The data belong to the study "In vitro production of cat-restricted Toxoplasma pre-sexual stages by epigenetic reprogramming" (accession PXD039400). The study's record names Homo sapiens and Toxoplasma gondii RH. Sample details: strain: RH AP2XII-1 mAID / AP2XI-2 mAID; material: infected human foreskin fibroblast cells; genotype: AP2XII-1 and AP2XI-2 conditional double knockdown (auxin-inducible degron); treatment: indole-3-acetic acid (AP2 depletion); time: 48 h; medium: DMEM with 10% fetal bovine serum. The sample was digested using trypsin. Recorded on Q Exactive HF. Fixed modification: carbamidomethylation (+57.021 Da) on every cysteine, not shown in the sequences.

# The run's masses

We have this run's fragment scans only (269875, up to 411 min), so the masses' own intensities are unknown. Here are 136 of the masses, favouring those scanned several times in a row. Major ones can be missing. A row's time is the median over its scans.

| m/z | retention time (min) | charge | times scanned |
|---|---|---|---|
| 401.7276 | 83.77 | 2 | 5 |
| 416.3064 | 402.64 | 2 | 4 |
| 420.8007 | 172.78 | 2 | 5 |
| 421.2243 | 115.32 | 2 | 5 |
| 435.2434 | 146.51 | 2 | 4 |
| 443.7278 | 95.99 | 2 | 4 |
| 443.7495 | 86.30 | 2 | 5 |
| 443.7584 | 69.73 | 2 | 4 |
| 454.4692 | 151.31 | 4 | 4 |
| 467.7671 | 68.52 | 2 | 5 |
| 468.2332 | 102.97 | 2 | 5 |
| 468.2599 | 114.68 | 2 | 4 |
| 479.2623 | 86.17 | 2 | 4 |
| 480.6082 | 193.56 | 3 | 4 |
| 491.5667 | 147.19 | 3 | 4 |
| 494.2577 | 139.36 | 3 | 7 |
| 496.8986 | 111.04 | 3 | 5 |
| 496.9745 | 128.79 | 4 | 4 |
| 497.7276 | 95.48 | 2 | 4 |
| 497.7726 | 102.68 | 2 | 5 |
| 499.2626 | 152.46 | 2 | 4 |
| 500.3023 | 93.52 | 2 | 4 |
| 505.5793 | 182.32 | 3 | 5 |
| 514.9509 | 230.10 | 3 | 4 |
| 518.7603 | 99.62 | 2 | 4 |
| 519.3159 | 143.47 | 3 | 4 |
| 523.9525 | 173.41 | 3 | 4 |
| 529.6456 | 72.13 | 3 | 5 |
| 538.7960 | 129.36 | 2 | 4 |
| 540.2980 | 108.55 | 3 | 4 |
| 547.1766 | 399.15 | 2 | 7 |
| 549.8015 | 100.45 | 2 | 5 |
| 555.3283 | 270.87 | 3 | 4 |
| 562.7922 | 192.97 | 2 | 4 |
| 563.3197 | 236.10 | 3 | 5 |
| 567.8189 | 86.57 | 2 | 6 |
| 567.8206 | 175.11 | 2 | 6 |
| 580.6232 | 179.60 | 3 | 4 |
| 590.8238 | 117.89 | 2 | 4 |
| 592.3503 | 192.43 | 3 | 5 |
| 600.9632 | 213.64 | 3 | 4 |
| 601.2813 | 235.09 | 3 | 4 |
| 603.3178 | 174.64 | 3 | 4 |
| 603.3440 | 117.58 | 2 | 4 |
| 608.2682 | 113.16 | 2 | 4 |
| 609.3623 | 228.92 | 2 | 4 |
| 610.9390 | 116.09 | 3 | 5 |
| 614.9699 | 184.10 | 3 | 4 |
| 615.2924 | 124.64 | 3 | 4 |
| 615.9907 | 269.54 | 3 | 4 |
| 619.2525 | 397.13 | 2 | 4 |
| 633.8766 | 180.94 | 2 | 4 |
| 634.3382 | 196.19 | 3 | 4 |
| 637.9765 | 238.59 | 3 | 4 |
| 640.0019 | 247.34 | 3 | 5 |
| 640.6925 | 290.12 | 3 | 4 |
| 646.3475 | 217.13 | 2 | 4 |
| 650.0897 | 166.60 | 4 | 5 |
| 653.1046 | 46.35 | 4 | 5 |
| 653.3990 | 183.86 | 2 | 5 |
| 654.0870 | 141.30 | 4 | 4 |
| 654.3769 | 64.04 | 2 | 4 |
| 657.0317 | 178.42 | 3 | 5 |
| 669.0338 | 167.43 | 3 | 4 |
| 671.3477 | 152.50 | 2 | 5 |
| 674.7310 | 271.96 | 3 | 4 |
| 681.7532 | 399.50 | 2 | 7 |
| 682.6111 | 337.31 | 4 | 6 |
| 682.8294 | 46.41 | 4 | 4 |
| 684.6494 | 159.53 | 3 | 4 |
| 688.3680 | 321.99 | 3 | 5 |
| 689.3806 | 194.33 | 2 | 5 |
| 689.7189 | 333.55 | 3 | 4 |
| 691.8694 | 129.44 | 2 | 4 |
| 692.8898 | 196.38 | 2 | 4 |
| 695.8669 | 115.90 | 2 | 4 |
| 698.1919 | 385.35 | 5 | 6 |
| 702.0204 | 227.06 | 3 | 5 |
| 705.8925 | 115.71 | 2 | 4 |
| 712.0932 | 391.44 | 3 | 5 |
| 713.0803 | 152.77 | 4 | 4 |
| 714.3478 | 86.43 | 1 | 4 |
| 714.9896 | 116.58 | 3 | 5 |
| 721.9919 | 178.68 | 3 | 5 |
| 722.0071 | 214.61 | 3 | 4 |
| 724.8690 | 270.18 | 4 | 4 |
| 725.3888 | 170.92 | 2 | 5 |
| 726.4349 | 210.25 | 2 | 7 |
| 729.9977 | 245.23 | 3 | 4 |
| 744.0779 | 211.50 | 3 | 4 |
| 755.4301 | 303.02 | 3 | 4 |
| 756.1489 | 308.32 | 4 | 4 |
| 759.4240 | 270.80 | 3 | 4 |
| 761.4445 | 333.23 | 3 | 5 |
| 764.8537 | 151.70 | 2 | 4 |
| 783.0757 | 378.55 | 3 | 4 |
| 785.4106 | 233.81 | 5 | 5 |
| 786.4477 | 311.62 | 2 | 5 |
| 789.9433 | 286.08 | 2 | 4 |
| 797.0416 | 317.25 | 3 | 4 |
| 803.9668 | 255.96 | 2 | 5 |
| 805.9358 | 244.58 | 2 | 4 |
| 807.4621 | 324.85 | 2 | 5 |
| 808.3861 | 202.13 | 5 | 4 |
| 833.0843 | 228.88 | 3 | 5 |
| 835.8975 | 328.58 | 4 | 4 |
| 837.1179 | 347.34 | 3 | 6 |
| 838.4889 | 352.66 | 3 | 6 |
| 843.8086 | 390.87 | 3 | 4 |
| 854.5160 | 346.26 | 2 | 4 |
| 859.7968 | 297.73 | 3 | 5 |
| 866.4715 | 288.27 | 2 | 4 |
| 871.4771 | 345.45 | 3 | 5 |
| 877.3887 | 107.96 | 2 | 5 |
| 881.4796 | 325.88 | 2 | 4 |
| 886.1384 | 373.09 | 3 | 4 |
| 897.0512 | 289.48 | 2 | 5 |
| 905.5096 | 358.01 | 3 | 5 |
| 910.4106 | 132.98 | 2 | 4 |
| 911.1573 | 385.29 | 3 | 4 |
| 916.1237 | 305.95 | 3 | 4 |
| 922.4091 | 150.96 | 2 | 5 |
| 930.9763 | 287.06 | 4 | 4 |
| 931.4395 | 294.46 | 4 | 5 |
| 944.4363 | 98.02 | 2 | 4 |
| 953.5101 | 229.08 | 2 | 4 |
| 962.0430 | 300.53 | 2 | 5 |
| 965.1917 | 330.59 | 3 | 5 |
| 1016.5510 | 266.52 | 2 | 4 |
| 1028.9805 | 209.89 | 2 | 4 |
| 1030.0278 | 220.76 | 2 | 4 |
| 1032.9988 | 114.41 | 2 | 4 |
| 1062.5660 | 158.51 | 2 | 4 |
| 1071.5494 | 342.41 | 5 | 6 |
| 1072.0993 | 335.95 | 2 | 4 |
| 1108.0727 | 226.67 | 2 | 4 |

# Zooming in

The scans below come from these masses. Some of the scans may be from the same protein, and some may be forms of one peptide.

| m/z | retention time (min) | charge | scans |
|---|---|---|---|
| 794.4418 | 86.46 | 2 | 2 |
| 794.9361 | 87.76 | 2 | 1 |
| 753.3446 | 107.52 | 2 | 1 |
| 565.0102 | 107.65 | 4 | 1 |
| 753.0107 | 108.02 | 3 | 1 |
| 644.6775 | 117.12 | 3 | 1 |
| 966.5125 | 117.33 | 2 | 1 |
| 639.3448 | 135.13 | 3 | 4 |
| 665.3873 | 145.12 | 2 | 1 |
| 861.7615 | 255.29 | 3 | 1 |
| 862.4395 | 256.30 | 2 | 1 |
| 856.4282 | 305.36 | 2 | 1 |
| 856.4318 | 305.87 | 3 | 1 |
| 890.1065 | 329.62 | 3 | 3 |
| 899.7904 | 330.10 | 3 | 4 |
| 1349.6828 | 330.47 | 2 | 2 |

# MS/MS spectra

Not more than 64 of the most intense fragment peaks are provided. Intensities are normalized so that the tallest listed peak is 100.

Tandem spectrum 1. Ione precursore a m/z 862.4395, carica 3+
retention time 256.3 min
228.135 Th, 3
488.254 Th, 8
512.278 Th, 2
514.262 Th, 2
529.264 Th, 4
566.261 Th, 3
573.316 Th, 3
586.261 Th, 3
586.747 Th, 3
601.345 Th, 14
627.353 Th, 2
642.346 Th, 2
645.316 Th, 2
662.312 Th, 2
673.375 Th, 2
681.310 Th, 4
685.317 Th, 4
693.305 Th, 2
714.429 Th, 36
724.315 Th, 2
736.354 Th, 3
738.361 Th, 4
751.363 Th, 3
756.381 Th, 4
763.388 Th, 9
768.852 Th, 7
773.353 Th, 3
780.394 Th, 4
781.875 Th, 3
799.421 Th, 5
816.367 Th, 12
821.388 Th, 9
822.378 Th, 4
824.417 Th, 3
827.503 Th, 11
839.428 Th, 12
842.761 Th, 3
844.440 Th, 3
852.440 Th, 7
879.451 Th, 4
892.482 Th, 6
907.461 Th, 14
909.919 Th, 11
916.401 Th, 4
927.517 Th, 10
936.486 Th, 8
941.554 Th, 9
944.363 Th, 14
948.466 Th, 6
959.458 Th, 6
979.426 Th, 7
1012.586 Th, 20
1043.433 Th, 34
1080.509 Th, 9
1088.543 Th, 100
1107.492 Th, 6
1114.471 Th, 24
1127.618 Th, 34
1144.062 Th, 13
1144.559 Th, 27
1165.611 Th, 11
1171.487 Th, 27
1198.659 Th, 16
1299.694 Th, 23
Fragment matches: 488.25 = y(4), 601.35 = y(5), 714.43 = y(6), 827.50 = y(7), 941.55 = y(8), 1012.59 = y(9), 1127.62 = y(10), 1198.66 = y(11), 1299.69 = y(12), 566.26 = b(5), 944.36 = b(8), 1043.43 = b(9), 1114.47 = b(10), 1171.49 = b(11), 693.31 = b(13)++, 979.43 = b(9)-CH4SO, 1107.49 = b(11)-CH4SO, 228.14 = int(NI)
Suggested sequence: VDDHVM(+15.99)CAVAGLTADANILINQAR at M+2
Estimated probability: 90%
Other possibilities: n/a
From: Proteasome subunit alpha type (BN1205_092100, B9PNI2, Toxoplasma gondii)

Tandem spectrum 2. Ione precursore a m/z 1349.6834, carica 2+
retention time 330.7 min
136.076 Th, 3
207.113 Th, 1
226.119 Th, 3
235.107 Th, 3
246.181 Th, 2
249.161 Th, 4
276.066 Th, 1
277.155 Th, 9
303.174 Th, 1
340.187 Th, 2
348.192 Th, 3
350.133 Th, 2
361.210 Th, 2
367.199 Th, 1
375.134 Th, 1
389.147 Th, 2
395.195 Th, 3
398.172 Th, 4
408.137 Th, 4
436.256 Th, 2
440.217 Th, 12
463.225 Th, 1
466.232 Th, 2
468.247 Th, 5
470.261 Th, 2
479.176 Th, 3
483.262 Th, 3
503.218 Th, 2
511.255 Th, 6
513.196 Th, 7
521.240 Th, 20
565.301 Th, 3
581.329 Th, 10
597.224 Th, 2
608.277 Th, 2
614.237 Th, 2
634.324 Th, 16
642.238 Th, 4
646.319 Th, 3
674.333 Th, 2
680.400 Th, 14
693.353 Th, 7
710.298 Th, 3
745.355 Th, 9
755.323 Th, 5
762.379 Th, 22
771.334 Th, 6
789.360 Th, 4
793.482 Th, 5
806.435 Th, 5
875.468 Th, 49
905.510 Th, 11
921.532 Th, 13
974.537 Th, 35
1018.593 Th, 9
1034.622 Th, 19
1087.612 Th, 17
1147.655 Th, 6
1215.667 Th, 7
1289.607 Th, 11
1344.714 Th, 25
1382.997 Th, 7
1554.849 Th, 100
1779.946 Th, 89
Fragment matches: 246.18 = y(2), 361.21 = y(3), 521.24 = y(4), 634.32 = y(5), 762.38 = y(6), 875.47 = y(7), 974.54 = y(8), 1087.61 = y(9), 1215.67 = y(10), 1344.71 = y(11), 1554.85 = y(13), 1779.95 = y(15), 277.16 = b(2), 440.22 = b(3), 511.26 = b(4), 789.36 = b(6), 745.36 = y(6)-NH3, 771.33 = b(6)-H2O, 249.16 = a(2), 483.26 = a(4), 207.11 = int(YA-CO), 226.12 = int(PQ), 235.11 = int(YA), 276.07 = int(CD), 340.19 = int(PIE), 348.19 = int(LYA), 350.13 = int(AYD), 375.13 = int(CDV), 389.15 = int(ICD), 398.17 = int(YAY), 408.14 = int(YDE), 436.26 = int(PQPI), 468.25 = int(QPIE), 470.26 = int(EQLV), 479.18 = int(AYDE), 513.20 = int(YAYD), 565.30 = int(PQPIE), 581.33 = int(PIEQL), 680.40 = int(PIEQLV), 693.35 = int(PQPIEQ), 136.08 = immonium Y
Suggested sequence: YLYAYDEPQPIEQLVLQICDVK at M+1
Estimated probability: 99%
Other possibilities: n/a
From: Proteasome subunit alpha type (BN1205_092100, B9PNI2, Toxoplasma gondii)

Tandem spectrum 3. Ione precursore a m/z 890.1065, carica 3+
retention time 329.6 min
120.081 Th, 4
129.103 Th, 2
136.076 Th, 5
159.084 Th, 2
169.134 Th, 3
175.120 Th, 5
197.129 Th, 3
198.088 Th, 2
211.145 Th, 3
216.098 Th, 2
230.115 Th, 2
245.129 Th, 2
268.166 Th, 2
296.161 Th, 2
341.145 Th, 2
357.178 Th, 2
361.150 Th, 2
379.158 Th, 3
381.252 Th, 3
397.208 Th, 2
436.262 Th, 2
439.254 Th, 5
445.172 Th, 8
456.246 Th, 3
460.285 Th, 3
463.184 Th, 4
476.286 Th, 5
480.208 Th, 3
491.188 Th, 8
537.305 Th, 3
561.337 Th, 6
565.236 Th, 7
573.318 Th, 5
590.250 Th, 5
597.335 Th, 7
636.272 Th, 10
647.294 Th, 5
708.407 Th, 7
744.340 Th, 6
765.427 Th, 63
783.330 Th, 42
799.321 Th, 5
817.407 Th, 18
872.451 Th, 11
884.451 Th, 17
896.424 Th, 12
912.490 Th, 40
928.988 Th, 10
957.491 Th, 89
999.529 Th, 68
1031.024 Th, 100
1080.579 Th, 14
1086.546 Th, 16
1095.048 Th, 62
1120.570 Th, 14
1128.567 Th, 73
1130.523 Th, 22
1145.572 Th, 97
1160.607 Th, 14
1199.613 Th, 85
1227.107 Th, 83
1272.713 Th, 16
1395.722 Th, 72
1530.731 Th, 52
Fragment matches: 175.12 = y(1), 565.24 = y(4), 636.27 = y(5), 783.33 = y(6), 896.42 = y(7), 1130.52 = y(9), 1530.73 = y(13), 928.99 = y(16)++, 957.49 = y(17)++, 1031.02 = y(18)++, 1095.05 = y(19)++, 1145.57 = y(20)++, 1227.11 = y(21)++, 216.10 = b(2), 379.16 = b(3), 480.21 = b(4), 491.19 = y(3)-NH3, 1086.55 = y(19)-NH3++, 198.09 = b(2)-H2O, 361.15 = b(3)-H2O, 463.18 = b(4)-NH3, 590.25 = b(5)-H2O, 1120.57 = b(10)-H2O, 230.12 = int(TQ), 245.13 = int(PF), 120.08 = immonium F, 136.08 = immonium Y
Suggested sequence: QSYTQFGGLRPFGVSFLFAGW(+31.99)DR
Estimated probability: 85%
Other possibilities: something unlisted (prob. 15%)
From: Proteasome subunit alpha type (BN1205_092100, B9PNI2, Toxoplasma gondii)

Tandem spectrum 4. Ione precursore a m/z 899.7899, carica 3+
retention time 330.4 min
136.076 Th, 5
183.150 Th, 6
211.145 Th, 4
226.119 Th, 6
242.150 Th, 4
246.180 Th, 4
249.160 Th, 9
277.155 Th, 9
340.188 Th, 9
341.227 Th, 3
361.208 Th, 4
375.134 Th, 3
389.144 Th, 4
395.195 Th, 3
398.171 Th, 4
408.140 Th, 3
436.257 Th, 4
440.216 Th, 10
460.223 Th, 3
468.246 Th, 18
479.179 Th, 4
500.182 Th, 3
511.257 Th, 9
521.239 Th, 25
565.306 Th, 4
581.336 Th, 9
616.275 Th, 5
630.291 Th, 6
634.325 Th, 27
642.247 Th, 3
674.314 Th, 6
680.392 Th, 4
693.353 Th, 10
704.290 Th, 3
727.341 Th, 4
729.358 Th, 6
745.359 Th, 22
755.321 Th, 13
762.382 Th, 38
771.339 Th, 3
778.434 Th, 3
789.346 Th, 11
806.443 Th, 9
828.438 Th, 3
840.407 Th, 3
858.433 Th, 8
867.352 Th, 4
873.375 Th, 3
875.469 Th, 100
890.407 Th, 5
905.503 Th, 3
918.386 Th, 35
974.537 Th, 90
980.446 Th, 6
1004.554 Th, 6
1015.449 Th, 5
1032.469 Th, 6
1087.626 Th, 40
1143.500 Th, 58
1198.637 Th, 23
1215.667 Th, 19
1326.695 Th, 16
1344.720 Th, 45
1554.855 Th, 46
Fragment matches: 246.18 = y(2), 361.21 = y(3), 521.24 = y(4), 634.33 = y(5), 762.38 = y(6), 875.47 = y(7), 974.54 = y(8), 1087.63 = y(9), 1215.67 = y(10), 1344.72 = y(11), 1554.86 = y(13), 277.16 = b(2), 440.22 = b(3), 511.26 = b(4), 674.31 = b(5), 789.35 = b(6), 918.39 = b(7), 1015.45 = b(8), 1143.50 = b(9), 745.36 = y(6)-NH3, 858.43 = y(7)-NH3, 1198.64 = y(10)-NH3, 1326.70 = y(11)-H2O, 771.34 = b(6)-H2O, 249.16 = a(2), 183.15 = int(PI-CO), 211.15 = int(PI), 226.12 = int(PQ), 242.15 = int(QL), 340.19 = int(PIE), 375.13 = int(CDV), 398.17 = int(YAY), 408.14 = int(YDE), 436.26 = int(PQPI), 468.25 = int(QPIE), 479.18 = int(AYDE), 693.35 = int(PQPIEQ), 136.08 = immonium Y
Suggested sequence: YLYAYDEPQPIEQLVLQICDVK
Estimated probability: 99%
Other possibilities: n/a
From: Proteasome subunit alpha type (BN1205_092100, B9PNI2, Toxoplasma gondii)

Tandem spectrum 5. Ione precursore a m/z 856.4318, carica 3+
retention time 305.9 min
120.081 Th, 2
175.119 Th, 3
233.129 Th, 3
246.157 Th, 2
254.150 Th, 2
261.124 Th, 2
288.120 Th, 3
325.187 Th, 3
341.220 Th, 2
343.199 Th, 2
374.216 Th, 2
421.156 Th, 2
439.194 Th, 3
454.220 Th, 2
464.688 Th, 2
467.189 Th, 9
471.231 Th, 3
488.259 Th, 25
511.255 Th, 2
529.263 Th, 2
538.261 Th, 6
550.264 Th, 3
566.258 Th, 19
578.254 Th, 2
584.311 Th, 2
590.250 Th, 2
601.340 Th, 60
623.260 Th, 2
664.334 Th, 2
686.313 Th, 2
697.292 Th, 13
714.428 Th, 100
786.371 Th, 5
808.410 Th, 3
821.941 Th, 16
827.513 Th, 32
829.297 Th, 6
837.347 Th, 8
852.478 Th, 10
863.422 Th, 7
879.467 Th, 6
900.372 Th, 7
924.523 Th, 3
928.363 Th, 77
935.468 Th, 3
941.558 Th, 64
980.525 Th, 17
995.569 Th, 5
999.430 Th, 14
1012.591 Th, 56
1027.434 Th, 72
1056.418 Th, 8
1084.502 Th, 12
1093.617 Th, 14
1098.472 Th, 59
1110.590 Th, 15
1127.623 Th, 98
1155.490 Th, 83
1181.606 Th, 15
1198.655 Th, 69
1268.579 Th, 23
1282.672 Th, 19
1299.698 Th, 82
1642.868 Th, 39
Fragment matches: 175.12 = y(1), 246.16 = y(2), 374.22 = y(3), 488.26 = y(4), 601.34 = y(5), 714.43 = y(6), 827.51 = y(7), 941.56 = y(8), 1012.59 = y(9), 1127.62 = y(10), 1198.66 = y(11), 1299.70 = y(12), 467.19 = b(4), 566.26 = b(5), 697.29 = b(6), 928.36 = b(8), 464.69 = b(8)++, 1027.43 = b(9), 1098.47 = b(10), 1155.49 = b(11), 578.25 = b(11)++, 1268.58 = b(12), 471.23 = y(4)-NH3, 584.31 = y(5)-NH3, 924.52 = y(8)-NH3, 995.57 = y(9)-NH3, 1110.59 = y(10)-NH3, 1282.67 = y(12)-NH3, 439.19 = a(4), 538.26 = a(5), 900.37 = a(8), 288.12 = int(TAD), 341.22 = int(NIL), 343.20 = int(AGLT)
Suggested sequence: VDDHVMCAVAGLTADANILINQAR
Estimated probability: 99%
Other possibilities: n/a
From: Proteasome subunit alpha type (BN1205_092100, B9PNI2, Toxoplasma gondii)

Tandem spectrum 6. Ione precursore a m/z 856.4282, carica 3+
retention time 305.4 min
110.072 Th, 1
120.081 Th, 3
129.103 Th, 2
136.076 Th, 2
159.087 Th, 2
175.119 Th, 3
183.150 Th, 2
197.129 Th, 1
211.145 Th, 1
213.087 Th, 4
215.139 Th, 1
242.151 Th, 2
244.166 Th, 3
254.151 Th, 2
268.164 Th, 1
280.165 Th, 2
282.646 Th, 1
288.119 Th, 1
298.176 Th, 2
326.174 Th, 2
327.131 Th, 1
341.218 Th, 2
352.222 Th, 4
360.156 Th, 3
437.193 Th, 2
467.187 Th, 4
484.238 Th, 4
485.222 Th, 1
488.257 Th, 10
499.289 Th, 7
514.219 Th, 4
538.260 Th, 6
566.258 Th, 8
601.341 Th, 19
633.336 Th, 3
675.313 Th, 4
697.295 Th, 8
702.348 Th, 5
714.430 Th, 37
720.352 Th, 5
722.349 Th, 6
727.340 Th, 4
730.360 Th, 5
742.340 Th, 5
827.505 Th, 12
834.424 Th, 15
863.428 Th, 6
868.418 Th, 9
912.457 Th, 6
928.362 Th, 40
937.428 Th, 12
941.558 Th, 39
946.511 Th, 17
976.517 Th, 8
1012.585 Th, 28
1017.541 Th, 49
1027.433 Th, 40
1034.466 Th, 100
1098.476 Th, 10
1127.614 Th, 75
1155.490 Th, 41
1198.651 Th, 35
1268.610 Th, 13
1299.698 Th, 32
The same precursor as scan 5. Recurring here: scan 5's y(5), y(6), y(7), y(8), y(9), y(10), y(11) and y(12).
Fragment matches: 175.12 = y(1), 488.26 = y(4), 601.34 = y(5), 714.43 = y(6), 827.51 = y(7), 941.56 = y(8), 1012.59 = y(9), 1127.61 = y(10), 1198.65 = y(11), 1299.70 = y(12), 467.19 = b(4), 566.26 = b(5), 697.30 = b(6), 928.36 = b(8), 1027.43 = b(9), 514.22 = b(9)++, 1098.48 = b(10), 1155.49 = b(11), 538.26 = a(5), 197.13 = int(LT-H2O), 215.14 = int(LT), 242.15 = int(AVA), 288.12 = int(TAD), 341.22 = int(NIL), 110.07 = immonium H
Suggested sequence: VDDHVMCAVAGLTADANILINQAR
Estimated probability: 99%
Other possibilities: n/a
From: Proteasome subunit alpha type (BN1205_092100, B9PNI2, Toxoplasma gondii)

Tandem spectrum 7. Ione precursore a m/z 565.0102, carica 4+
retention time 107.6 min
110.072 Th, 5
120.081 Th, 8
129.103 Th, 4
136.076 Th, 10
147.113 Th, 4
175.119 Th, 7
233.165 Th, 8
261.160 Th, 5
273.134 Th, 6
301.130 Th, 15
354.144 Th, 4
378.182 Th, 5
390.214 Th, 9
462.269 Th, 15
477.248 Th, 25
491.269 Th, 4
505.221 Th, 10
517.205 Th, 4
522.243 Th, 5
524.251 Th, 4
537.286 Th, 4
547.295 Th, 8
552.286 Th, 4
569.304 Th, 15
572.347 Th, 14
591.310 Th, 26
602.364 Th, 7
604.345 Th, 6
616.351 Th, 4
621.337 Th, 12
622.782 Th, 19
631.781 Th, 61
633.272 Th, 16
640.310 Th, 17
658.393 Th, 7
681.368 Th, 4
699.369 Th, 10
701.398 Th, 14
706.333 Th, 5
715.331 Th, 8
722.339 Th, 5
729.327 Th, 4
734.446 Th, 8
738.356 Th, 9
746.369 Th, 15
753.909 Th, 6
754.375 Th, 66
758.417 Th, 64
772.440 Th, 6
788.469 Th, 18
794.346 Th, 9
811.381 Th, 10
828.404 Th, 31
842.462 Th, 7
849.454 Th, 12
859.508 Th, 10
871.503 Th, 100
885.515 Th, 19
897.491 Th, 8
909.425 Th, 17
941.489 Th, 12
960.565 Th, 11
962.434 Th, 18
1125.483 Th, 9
Fragment matches: 147.11 = y(1), 390.21 = y(3), 477.25 = y(4), 640.31 = y(5), 811.38 = y(7), 301.13 = b(2), 505.22 = b(4), 633.27 = b(5), 746.37 = b(6), 909.43 = b(7), 631.78 = b(10)++, 129.10 = y(1)-H2O, 794.35 = y(7)-NH3, 729.33 = b(6)-NH3, 622.78 = b(10)-H2O++, 273.13 = a(2), 354.14 = int(HTD), 517.21 = int(YHTD), 552.29 = int(FQLY), 110.07 = immonium H, 120.08 = immonium F, 136.08 = immonium Y
Suggested sequence: HYGFQLYHTDPSGNYSGWK
Estimated probability: 99%
Other possibilities: n/a
From: Proteasome subunit alpha type (BN1205_092100, B9PNI2, Toxoplasma gondii)

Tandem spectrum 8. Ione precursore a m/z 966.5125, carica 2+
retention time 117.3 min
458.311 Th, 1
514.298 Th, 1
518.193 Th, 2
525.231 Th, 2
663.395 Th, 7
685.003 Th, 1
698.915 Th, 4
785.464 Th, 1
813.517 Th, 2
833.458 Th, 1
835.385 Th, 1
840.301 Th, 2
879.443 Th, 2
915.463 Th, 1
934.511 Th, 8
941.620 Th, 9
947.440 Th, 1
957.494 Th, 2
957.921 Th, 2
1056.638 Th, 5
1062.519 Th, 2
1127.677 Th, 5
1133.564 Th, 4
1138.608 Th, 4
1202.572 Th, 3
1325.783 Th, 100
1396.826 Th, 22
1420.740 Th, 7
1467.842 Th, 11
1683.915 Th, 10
Fragment matches: 458.31 = y(4), 813.52 = y(7), 941.62 = y(8), 1056.64 = y(9), 1127.68 = y(10), 1325.78 = y(12), 663.40 = y(12)++, 1396.83 = y(13), 698.92 = y(13)++, 1467.84 = y(14), 1683.92 = y(16), 879.44 = b(17)++, 833.46 = y(16)-H2O++, 518.19 = b(5)-H2O, 934.51 = precursor-CH4SO++, 957.49 = precursor-H2O++
Suggested sequence: TM(+15.99)DTAAPTADKLEIAIVR
Estimated probability: 99%
Other possibilities: n/a
From: Proteasome subunit alpha type (BN1205_092100, B9PNI2, Toxoplasma gondii)

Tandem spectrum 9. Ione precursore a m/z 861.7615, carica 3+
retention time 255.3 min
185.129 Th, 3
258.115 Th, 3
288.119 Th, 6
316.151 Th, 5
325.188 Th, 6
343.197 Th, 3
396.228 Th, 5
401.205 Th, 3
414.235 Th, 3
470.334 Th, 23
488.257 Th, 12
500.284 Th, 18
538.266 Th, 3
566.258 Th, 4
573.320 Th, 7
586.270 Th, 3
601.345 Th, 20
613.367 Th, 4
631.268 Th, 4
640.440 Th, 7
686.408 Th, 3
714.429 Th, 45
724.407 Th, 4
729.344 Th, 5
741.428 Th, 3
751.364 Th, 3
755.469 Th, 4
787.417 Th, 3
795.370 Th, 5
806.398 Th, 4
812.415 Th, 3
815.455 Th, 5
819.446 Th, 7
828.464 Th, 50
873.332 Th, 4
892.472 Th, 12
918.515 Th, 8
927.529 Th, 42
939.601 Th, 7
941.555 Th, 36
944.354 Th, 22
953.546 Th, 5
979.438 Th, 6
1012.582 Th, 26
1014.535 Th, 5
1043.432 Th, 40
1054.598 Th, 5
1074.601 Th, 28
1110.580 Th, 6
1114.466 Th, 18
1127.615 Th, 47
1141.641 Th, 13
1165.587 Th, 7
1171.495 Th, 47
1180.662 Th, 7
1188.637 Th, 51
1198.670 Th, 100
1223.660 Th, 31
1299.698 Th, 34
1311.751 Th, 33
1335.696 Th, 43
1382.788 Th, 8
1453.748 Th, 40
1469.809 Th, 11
Against scan 5, the neutral mass is about 15.99 Da heavier. Recurring here: that scan's y(4), y(5), y(6), y(8), y(9), y(10), y(11) and y(12). Moved by the same mass: that scan's b(8) to 944.35, b(9) to 1043.43, b(10) to 1114.47, b(11) to 1171.50.
Fragment matches: 488.26 = y(4), 601.35 = y(5), 714.43 = y(6), 941.56 = y(8), 1012.58 = y(9), 1127.62 = y(10), 1198.67 = y(11), 1299.70 = y(12), 1469.81 = y(14), 566.26 = b(5), 873.33 = b(7), 944.35 = b(8), 1043.43 = b(9), 1114.47 = b(10), 1171.50 = b(11), 1110.58 = y(10)-NH3, 1180.66 = y(11)-H2O, 979.44 = b(9)-CH4SO, 538.27 = a(5), 288.12 = int(TAD), 343.20 = int(AGLT), 401.21 = int(LTAD)
Suggested sequence: VDDHVM(+15.99)CAVAGLTADANILINQAR
Estimated probability: 98%
Other possibilities: n/a
From: Proteasome subunit alpha type (BN1205_092100, B9PNI2, Toxoplasma gondii)

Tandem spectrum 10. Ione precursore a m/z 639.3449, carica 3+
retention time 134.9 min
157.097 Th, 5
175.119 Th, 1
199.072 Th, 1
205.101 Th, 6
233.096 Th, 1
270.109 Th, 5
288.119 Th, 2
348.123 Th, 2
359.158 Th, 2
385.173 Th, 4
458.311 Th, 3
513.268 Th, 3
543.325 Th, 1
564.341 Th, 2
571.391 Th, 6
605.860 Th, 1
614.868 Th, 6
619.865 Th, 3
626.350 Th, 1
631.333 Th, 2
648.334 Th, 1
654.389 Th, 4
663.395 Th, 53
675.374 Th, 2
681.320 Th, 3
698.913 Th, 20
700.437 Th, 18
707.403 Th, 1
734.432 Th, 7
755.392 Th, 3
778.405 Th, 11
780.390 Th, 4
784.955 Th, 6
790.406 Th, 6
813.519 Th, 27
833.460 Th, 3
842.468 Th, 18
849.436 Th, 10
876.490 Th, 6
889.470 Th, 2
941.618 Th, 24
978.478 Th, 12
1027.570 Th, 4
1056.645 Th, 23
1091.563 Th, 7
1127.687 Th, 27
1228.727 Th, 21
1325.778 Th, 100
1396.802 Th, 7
Against scan 8, the neutral mass is about 16.00 Da lighter. Shared peaks include that scan's y(4), y(7), y(8), y(9), y(10), y(12), y(12)++ and y(13)++.
Fragment matches: 175.12 = y(1), 458.31 = y(4), 571.39 = y(5), 700.44 = y(6), 813.52 = y(7), 941.62 = y(8), 1056.65 = y(9), 1127.69 = y(10), 564.34 = y(10)++, 1228.73 = y(11), 614.87 = y(11)++, 1325.78 = y(12), 663.40 = y(12)++, 698.91 = y(13)++, 734.43 = y(14)++, 784.96 = y(15)++, 842.47 = y(16)++, 233.10 = b(2), 348.12 = b(3), 605.86 = y(11)-H2O++, 654.39 = y(12)-H2O++, 833.46 = y(16)-H2O++, 205.10 = a(2), 270.11 = int(DTA-H2O), 288.12 = int(DTA), 359.16 = int(DTAA), 385.17 = int(PTAD), 513.27 = int(PTADK), 626.35 = int(PTADKL)
Suggested sequence: TMDTAAPTADKLEIAIVR
Estimated probability: 99%
Other possibilities: n/a
From: Proteasome subunit alpha type (BN1205_092100, B9PNI2, Toxoplasma gondii)

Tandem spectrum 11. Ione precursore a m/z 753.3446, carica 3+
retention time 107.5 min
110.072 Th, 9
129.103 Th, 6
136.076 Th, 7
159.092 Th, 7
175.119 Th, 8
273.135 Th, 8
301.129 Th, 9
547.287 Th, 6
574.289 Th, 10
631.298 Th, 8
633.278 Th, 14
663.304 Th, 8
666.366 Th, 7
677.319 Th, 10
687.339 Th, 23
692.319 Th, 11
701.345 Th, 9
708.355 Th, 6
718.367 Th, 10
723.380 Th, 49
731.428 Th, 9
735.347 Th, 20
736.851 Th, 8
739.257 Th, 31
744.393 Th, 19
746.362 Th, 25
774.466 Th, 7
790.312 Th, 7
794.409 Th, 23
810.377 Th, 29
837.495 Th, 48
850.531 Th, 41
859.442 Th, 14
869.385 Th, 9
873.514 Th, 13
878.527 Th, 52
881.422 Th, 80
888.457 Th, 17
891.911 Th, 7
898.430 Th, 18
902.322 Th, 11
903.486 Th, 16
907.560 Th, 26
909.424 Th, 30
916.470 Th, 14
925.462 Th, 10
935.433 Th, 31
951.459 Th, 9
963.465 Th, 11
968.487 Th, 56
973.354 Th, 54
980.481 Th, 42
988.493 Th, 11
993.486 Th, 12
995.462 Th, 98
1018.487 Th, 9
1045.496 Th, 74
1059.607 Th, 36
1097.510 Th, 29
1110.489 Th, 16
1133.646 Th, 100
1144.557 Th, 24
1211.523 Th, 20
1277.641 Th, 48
Fragment matches: 995.46 = y(9), 1110.49 = y(10), 1211.52 = y(11), 301.13 = b(2), 633.28 = b(5), 746.36 = b(6), 909.42 = b(7), 129.10 = y(1)-H2O, 273.14 = a(2), 718.37 = a(6), 110.07 = immonium H, 136.08 = immonium Y, 159.09 = immonium W
Suggested sequence: HYGFQLYHTDPSGNYSGWK at M+1
Estimated probability: 90%
Other possibilities: n/a
From: Proteasome subunit alpha type (BN1205_092100, B9PNI2, Toxoplasma gondii)

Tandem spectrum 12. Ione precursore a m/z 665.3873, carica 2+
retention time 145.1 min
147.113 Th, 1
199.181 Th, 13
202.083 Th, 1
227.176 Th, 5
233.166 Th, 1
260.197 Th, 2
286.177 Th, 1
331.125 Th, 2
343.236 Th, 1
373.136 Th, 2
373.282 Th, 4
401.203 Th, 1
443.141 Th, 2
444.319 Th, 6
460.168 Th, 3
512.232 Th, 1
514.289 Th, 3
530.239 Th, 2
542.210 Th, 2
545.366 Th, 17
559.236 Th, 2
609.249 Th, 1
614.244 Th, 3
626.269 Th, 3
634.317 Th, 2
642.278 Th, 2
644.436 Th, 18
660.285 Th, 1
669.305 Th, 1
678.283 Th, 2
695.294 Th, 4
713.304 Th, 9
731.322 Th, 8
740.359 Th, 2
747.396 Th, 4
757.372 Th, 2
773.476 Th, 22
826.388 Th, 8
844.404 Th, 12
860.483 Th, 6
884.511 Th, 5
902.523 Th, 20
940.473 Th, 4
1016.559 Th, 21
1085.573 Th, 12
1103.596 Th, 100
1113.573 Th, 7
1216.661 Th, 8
Fragment matches: 147.11 = y(1), 260.20 = y(2), 373.28 = y(3), 444.32 = y(4), 545.37 = y(5), 644.44 = y(6), 773.48 = y(7), 902.52 = y(8), 1016.56 = y(9), 1103.60 = y(10), 227.18 = b(2), 884.51 = y(8)-H2O, 669.31 = b(6)-NH3, 940.47 = b(9)-NH3, 199.18 = a(2), 202.08 = int(SN), 286.18 = int(TAL), 331.13 = int(SNE), 373.14 = int(NEE), 401.20 = int(EVTA), 460.17 = int(SNEE)
Suggested sequence: LLSNEEVTALIK
Estimated probability: 99%
Other possibilities: n/a
From: Proteasome subunit alpha type (BN1205_092100, B9PNI2, Toxoplasma gondii)
Another precursor seems to contribute: IDGAILISGISDR (2+, m/z 665.37): 634.32 = y(6), 747.40 = y(7), 860.48 = y(8), 1216.66 = y(12)

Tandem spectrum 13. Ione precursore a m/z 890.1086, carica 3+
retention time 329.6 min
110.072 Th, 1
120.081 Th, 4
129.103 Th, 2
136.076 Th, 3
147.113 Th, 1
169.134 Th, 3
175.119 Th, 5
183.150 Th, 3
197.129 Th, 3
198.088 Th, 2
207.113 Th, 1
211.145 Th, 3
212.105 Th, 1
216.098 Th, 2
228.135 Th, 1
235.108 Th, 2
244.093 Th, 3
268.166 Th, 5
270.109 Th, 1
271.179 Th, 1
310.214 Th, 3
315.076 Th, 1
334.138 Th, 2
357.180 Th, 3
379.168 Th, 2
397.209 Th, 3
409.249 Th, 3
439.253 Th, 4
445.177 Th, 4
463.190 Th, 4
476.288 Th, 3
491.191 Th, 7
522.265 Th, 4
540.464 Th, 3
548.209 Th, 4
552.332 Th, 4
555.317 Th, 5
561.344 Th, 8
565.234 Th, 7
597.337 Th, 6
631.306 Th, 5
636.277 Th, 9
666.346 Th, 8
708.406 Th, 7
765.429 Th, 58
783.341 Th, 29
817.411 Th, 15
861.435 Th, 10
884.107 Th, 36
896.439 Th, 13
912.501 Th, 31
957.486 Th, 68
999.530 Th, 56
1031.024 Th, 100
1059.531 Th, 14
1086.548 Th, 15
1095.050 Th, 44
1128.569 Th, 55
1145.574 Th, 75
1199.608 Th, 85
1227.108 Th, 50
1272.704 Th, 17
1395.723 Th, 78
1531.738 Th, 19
Fragment matches: 175.12 = y(1), 565.23 = y(4), 636.28 = y(5), 783.34 = y(6), 896.44 = y(7), 957.49 = y(17)++, 1031.02 = y(18)++, 1095.05 = y(19)++, 1145.57 = y(20)++, 1227.11 = y(21)++, 216.10 = b(2), 379.17 = b(3), 491.19 = y(3)-NH3, 548.21 = y(4)-NH3, 1086.55 = y(19)-NH3++, 198.09 = b(2)-H2O, 463.19 = b(4)-NH3, 884.11 = precursor-H2O+++, 207.11 = int(SF-CO), 228.14 = int(GGL), 235.11 = int(SF), 120.08 = immonium F, 136.08 = immonium Y
Suggested sequence: QSYTQFGGLRPFGVSFLFAGW(+31.99)DR
Estimated probability: 40%
Other possibilities: something unlisted (prob. 60%)
From: Proteasome subunit alpha type (BN1205_092100, B9PNI2, Toxoplasma gondii), if the peptide is right

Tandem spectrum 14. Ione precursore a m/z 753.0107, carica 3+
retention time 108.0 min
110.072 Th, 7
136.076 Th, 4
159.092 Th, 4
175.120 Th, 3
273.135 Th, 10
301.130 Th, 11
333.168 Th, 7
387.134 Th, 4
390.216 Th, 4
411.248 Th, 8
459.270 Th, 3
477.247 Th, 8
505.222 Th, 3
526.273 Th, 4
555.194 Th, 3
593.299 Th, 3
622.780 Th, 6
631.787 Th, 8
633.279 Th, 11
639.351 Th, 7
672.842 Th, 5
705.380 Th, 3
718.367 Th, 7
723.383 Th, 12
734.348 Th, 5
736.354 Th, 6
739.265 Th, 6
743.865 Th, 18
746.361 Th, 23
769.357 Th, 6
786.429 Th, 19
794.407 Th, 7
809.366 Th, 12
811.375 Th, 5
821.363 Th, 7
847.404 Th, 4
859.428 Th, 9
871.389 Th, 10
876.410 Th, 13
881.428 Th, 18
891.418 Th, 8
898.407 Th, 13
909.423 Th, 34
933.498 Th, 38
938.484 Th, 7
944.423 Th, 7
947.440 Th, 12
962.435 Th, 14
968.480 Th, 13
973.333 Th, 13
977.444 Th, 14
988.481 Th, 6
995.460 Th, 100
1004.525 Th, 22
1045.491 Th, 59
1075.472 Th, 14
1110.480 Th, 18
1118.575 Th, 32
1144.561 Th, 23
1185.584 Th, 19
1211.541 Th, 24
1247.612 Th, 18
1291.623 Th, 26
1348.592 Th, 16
The same neutral mass as scan 7, in a different charge state and at about the same time. The peaks in common include scan 7's b(4), b(5), b(6), b(7), b(10)++, y(3), y(4) and y(7).
Fragment matches: 390.22 = y(3), 477.25 = y(4), 811.38 = y(7), 898.41 = y(8), 995.46 = y(9), 1110.48 = y(10), 1211.54 = y(11), 1348.59 = y(12), 301.13 = b(2), 505.22 = b(4), 633.28 = b(5), 746.36 = b(6), 909.42 = b(7), 631.79 = b(10)++, 809.37 = b(14)++, 736.35 = y(6)-H2O, 977.44 = y(9)-H2O, 891.42 = b(7)-H2O, 622.78 = b(10)-H2O++, 273.14 = a(2), 718.37 = a(6), 881.43 = a(7), 110.07 = immonium H, 136.08 = immonium Y, 159.09 = immonium W
Suggested sequence: HYGFQLYHTDPSGNYSGWK
Estimated probability: 99%
Other possibilities: n/a
From: Proteasome subunit alpha type (BN1205_092100, B9PNI2, Toxoplasma gondii)

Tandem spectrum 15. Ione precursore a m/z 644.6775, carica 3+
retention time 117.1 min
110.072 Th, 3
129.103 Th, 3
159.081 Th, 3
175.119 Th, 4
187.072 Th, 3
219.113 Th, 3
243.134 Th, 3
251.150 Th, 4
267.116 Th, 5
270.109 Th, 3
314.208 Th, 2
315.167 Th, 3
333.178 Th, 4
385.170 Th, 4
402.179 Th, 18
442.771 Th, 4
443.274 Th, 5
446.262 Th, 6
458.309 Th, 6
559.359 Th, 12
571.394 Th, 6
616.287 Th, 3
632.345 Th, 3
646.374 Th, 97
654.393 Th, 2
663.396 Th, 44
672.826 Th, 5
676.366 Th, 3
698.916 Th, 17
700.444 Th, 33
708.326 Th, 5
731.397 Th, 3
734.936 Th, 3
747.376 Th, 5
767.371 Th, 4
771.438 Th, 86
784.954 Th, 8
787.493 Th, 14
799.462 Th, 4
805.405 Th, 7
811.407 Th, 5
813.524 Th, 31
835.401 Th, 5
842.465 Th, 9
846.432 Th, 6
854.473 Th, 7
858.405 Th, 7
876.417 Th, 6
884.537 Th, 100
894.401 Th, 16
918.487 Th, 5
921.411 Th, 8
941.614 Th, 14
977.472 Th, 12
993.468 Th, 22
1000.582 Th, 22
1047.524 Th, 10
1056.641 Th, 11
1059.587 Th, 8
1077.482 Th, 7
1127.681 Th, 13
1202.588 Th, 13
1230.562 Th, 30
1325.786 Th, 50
The same neutral mass as scan 8, at another charge and at about the same time. Shared peaks include that scan's y(4), y(7), y(8), y(9), y(10), y(12), y(12)++ and y(13)++.
Fragment matches: 175.12 = y(1), 458.31 = y(4), 571.39 = y(5), 700.44 = y(6), 813.52 = y(7), 941.61 = y(8), 1056.64 = y(9), 1127.68 = y(10), 1325.79 = y(12), 663.40 = y(12)++, 698.92 = y(13)++, 784.95 = y(15)++, 842.47 = y(16)++, 654.39 = y(12)-H2O++, 315.17 = int(ADK), 385.17 = int(PTAD)
Suggested sequence: TM(+15.99)DTAAPTADKLEIAIVR
Estimated probability: 99%
Other possibilities: n/a
From: Proteasome subunit alpha type (BN1205_092100, B9PNI2, Toxoplasma gondii)

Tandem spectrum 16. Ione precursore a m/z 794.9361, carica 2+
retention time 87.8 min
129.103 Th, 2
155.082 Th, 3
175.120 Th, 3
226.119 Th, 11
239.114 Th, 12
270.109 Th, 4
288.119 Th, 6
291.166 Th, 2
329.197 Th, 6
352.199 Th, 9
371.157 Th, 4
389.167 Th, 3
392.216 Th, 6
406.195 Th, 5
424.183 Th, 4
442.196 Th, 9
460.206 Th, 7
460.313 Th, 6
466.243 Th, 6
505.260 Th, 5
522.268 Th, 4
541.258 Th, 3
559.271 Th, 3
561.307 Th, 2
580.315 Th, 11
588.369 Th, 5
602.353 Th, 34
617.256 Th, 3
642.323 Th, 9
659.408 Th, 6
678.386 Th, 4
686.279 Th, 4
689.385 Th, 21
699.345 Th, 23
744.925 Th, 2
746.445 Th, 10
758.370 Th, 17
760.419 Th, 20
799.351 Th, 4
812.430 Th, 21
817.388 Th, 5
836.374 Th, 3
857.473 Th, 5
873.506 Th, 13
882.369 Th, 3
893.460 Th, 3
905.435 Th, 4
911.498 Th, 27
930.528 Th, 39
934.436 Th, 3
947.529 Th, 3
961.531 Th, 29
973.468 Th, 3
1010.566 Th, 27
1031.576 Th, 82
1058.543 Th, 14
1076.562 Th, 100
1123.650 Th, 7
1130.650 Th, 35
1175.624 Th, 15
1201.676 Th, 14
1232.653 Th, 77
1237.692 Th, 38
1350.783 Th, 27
Fragment matches: 460.31 = y(4), 588.37 = y(5), 659.41 = y(6), 746.45 = y(7), 961.53 = y(9), 1076.56 = y(10), 1175.62 = y(11), 1232.65 = y(12), 129.10 = y(1)-H2O, 857.47 = y(8)-NH3, 1058.54 = y(10)-H2O, 155.08 = b(2)-H2O, 226.12 = b(3)-H2O
Suggested sequence: ATAIGVN(+0.98)SQSAQSILK
Estimated probability: 99%
Other possibilities: n/a
From: Proteasome subunit alpha type (BN1205_092100, B9PNI2, Toxoplasma gondii)

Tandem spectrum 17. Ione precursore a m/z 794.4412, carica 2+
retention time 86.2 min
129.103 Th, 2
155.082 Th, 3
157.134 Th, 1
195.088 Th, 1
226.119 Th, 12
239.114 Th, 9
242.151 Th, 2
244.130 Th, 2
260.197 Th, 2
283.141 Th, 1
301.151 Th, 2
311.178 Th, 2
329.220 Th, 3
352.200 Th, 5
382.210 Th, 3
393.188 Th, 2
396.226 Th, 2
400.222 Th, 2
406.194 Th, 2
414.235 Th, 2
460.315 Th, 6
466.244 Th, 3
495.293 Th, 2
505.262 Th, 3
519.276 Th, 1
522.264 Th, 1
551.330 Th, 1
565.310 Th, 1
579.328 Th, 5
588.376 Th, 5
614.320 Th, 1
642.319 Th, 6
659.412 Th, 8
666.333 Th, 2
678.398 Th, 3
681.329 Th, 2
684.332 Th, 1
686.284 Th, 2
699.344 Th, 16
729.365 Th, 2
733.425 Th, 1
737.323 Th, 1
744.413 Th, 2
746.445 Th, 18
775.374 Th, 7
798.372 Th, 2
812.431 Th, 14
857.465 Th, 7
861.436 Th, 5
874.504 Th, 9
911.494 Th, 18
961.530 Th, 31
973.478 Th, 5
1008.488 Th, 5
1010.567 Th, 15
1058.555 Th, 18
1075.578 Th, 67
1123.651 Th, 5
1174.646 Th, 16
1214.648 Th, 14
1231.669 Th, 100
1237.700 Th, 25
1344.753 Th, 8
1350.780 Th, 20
Relative to scan 16, this peptide measures about 0.99 Da lighter. Shared peaks include scan 16's y(4), y(5), y(6), y(7) and y(9). Shifted by that mass: scan 16's y(10) to 1075.58, y(11) to 1174.65, y(12) to 1231.67.
Fragment matches: 260.20 = y(2), 460.32 = y(4), 588.38 = y(5), 659.41 = y(6), 746.45 = y(7), 874.50 = y(8), 961.53 = y(9), 1075.58 = y(10), 1174.65 = y(11), 1231.67 = y(12), 1344.75 = y(13), 244.13 = b(3), 414.24 = b(5), 129.10 = y(1)-H2O, 1058.56 = y(10)-NH3, 1214.65 = y(12)-NH3, 155.08 = b(2)-H2O, 226.12 = b(3)-H2O, 396.23 = b(5)-H2O, 495.29 = b(6)-H2O, 242.15 = int(AIG), 283.14 = int(VNS-H2O), 301.15 = int(VNS), 400.22 = int(AQSI)
Suggested sequence: ATAIGVNSQSAQSILK
Estimated probability: 99%
Other possibilities: n/a
From: Proteasome subunit alpha type (BN1205_092100, B9PNI2, Toxoplasma gondii)

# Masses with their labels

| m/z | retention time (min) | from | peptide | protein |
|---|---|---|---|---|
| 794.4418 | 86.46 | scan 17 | ATAIGVNSQSAQSILK | Proteasome subunit alpha type (B9PNI2) |
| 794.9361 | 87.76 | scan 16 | ATAIGVN(+0.98)SQSAQSILK | Proteasome subunit alpha type (B9PNI2) |
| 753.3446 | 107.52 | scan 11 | HYGFQLYHTDPSGNYSGWK at M+1 | Proteasome subunit alpha type (B9PNI2) |
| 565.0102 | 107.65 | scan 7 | HYGFQLYHTDPSGNYSGWK | Proteasome subunit alpha type (B9PNI2) |
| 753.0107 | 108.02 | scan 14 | HYGFQLYHTDPSGNYSGWK | Proteasome subunit alpha type (B9PNI2) |
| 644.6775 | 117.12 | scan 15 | TM(+15.99)DTAAPTADKLEIAIVR | Proteasome subunit alpha type (B9PNI2) |
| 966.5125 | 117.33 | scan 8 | TM(+15.99)DTAAPTADKLEIAIVR | Proteasome subunit alpha type (B9PNI2) |
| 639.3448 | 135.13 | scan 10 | TMDTAAPTADKLEIAIVR | Proteasome subunit alpha type (B9PNI2) |
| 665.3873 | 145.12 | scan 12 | LLSNEEVTALIK | Proteasome subunit alpha type (B9PNI2) |
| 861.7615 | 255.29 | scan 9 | VDDHVM(+15.99)CAVAGLTADANILINQAR | Proteasome subunit alpha type (B9PNI2) |
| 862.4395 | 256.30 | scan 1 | VDDHVM(+15.99)CAVAGLTADANILINQAR at M+2 | Proteasome subunit alpha type (B9PNI2) |
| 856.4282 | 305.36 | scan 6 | VDDHVMCAVAGLTADANILINQAR | Proteasome subunit alpha type (B9PNI2) |
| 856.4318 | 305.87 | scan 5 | VDDHVMCAVAGLTADANILINQAR | Proteasome subunit alpha type (B9PNI2) |
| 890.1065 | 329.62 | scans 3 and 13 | QSYTQFGGLRPFGVSFLFAGW(+31.99)DR | Proteasome subunit alpha type (B9PNI2) |
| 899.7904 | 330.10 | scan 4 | YLYAYDEPQPIEQLVLQICDVK | Proteasome subunit alpha type (B9PNI2) |
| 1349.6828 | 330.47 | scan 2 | YLYAYDEPQPIEQLVLQICDVK at M+1 | Proteasome subunit alpha type (B9PNI2) |

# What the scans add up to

- Scans 1, 2, 3, 4, 5, 6, 7, 8, 9, 10, 11, 12, 14, 15, 16 and 17: 7 peptides of Proteasome subunit alpha type (BN1205_092100, B9PNI2, Toxoplasma gondii). These scans cover residues 68-91, 97-176, 199-216 and 229-240 of its 252 residues. Scan 13 may belong here too.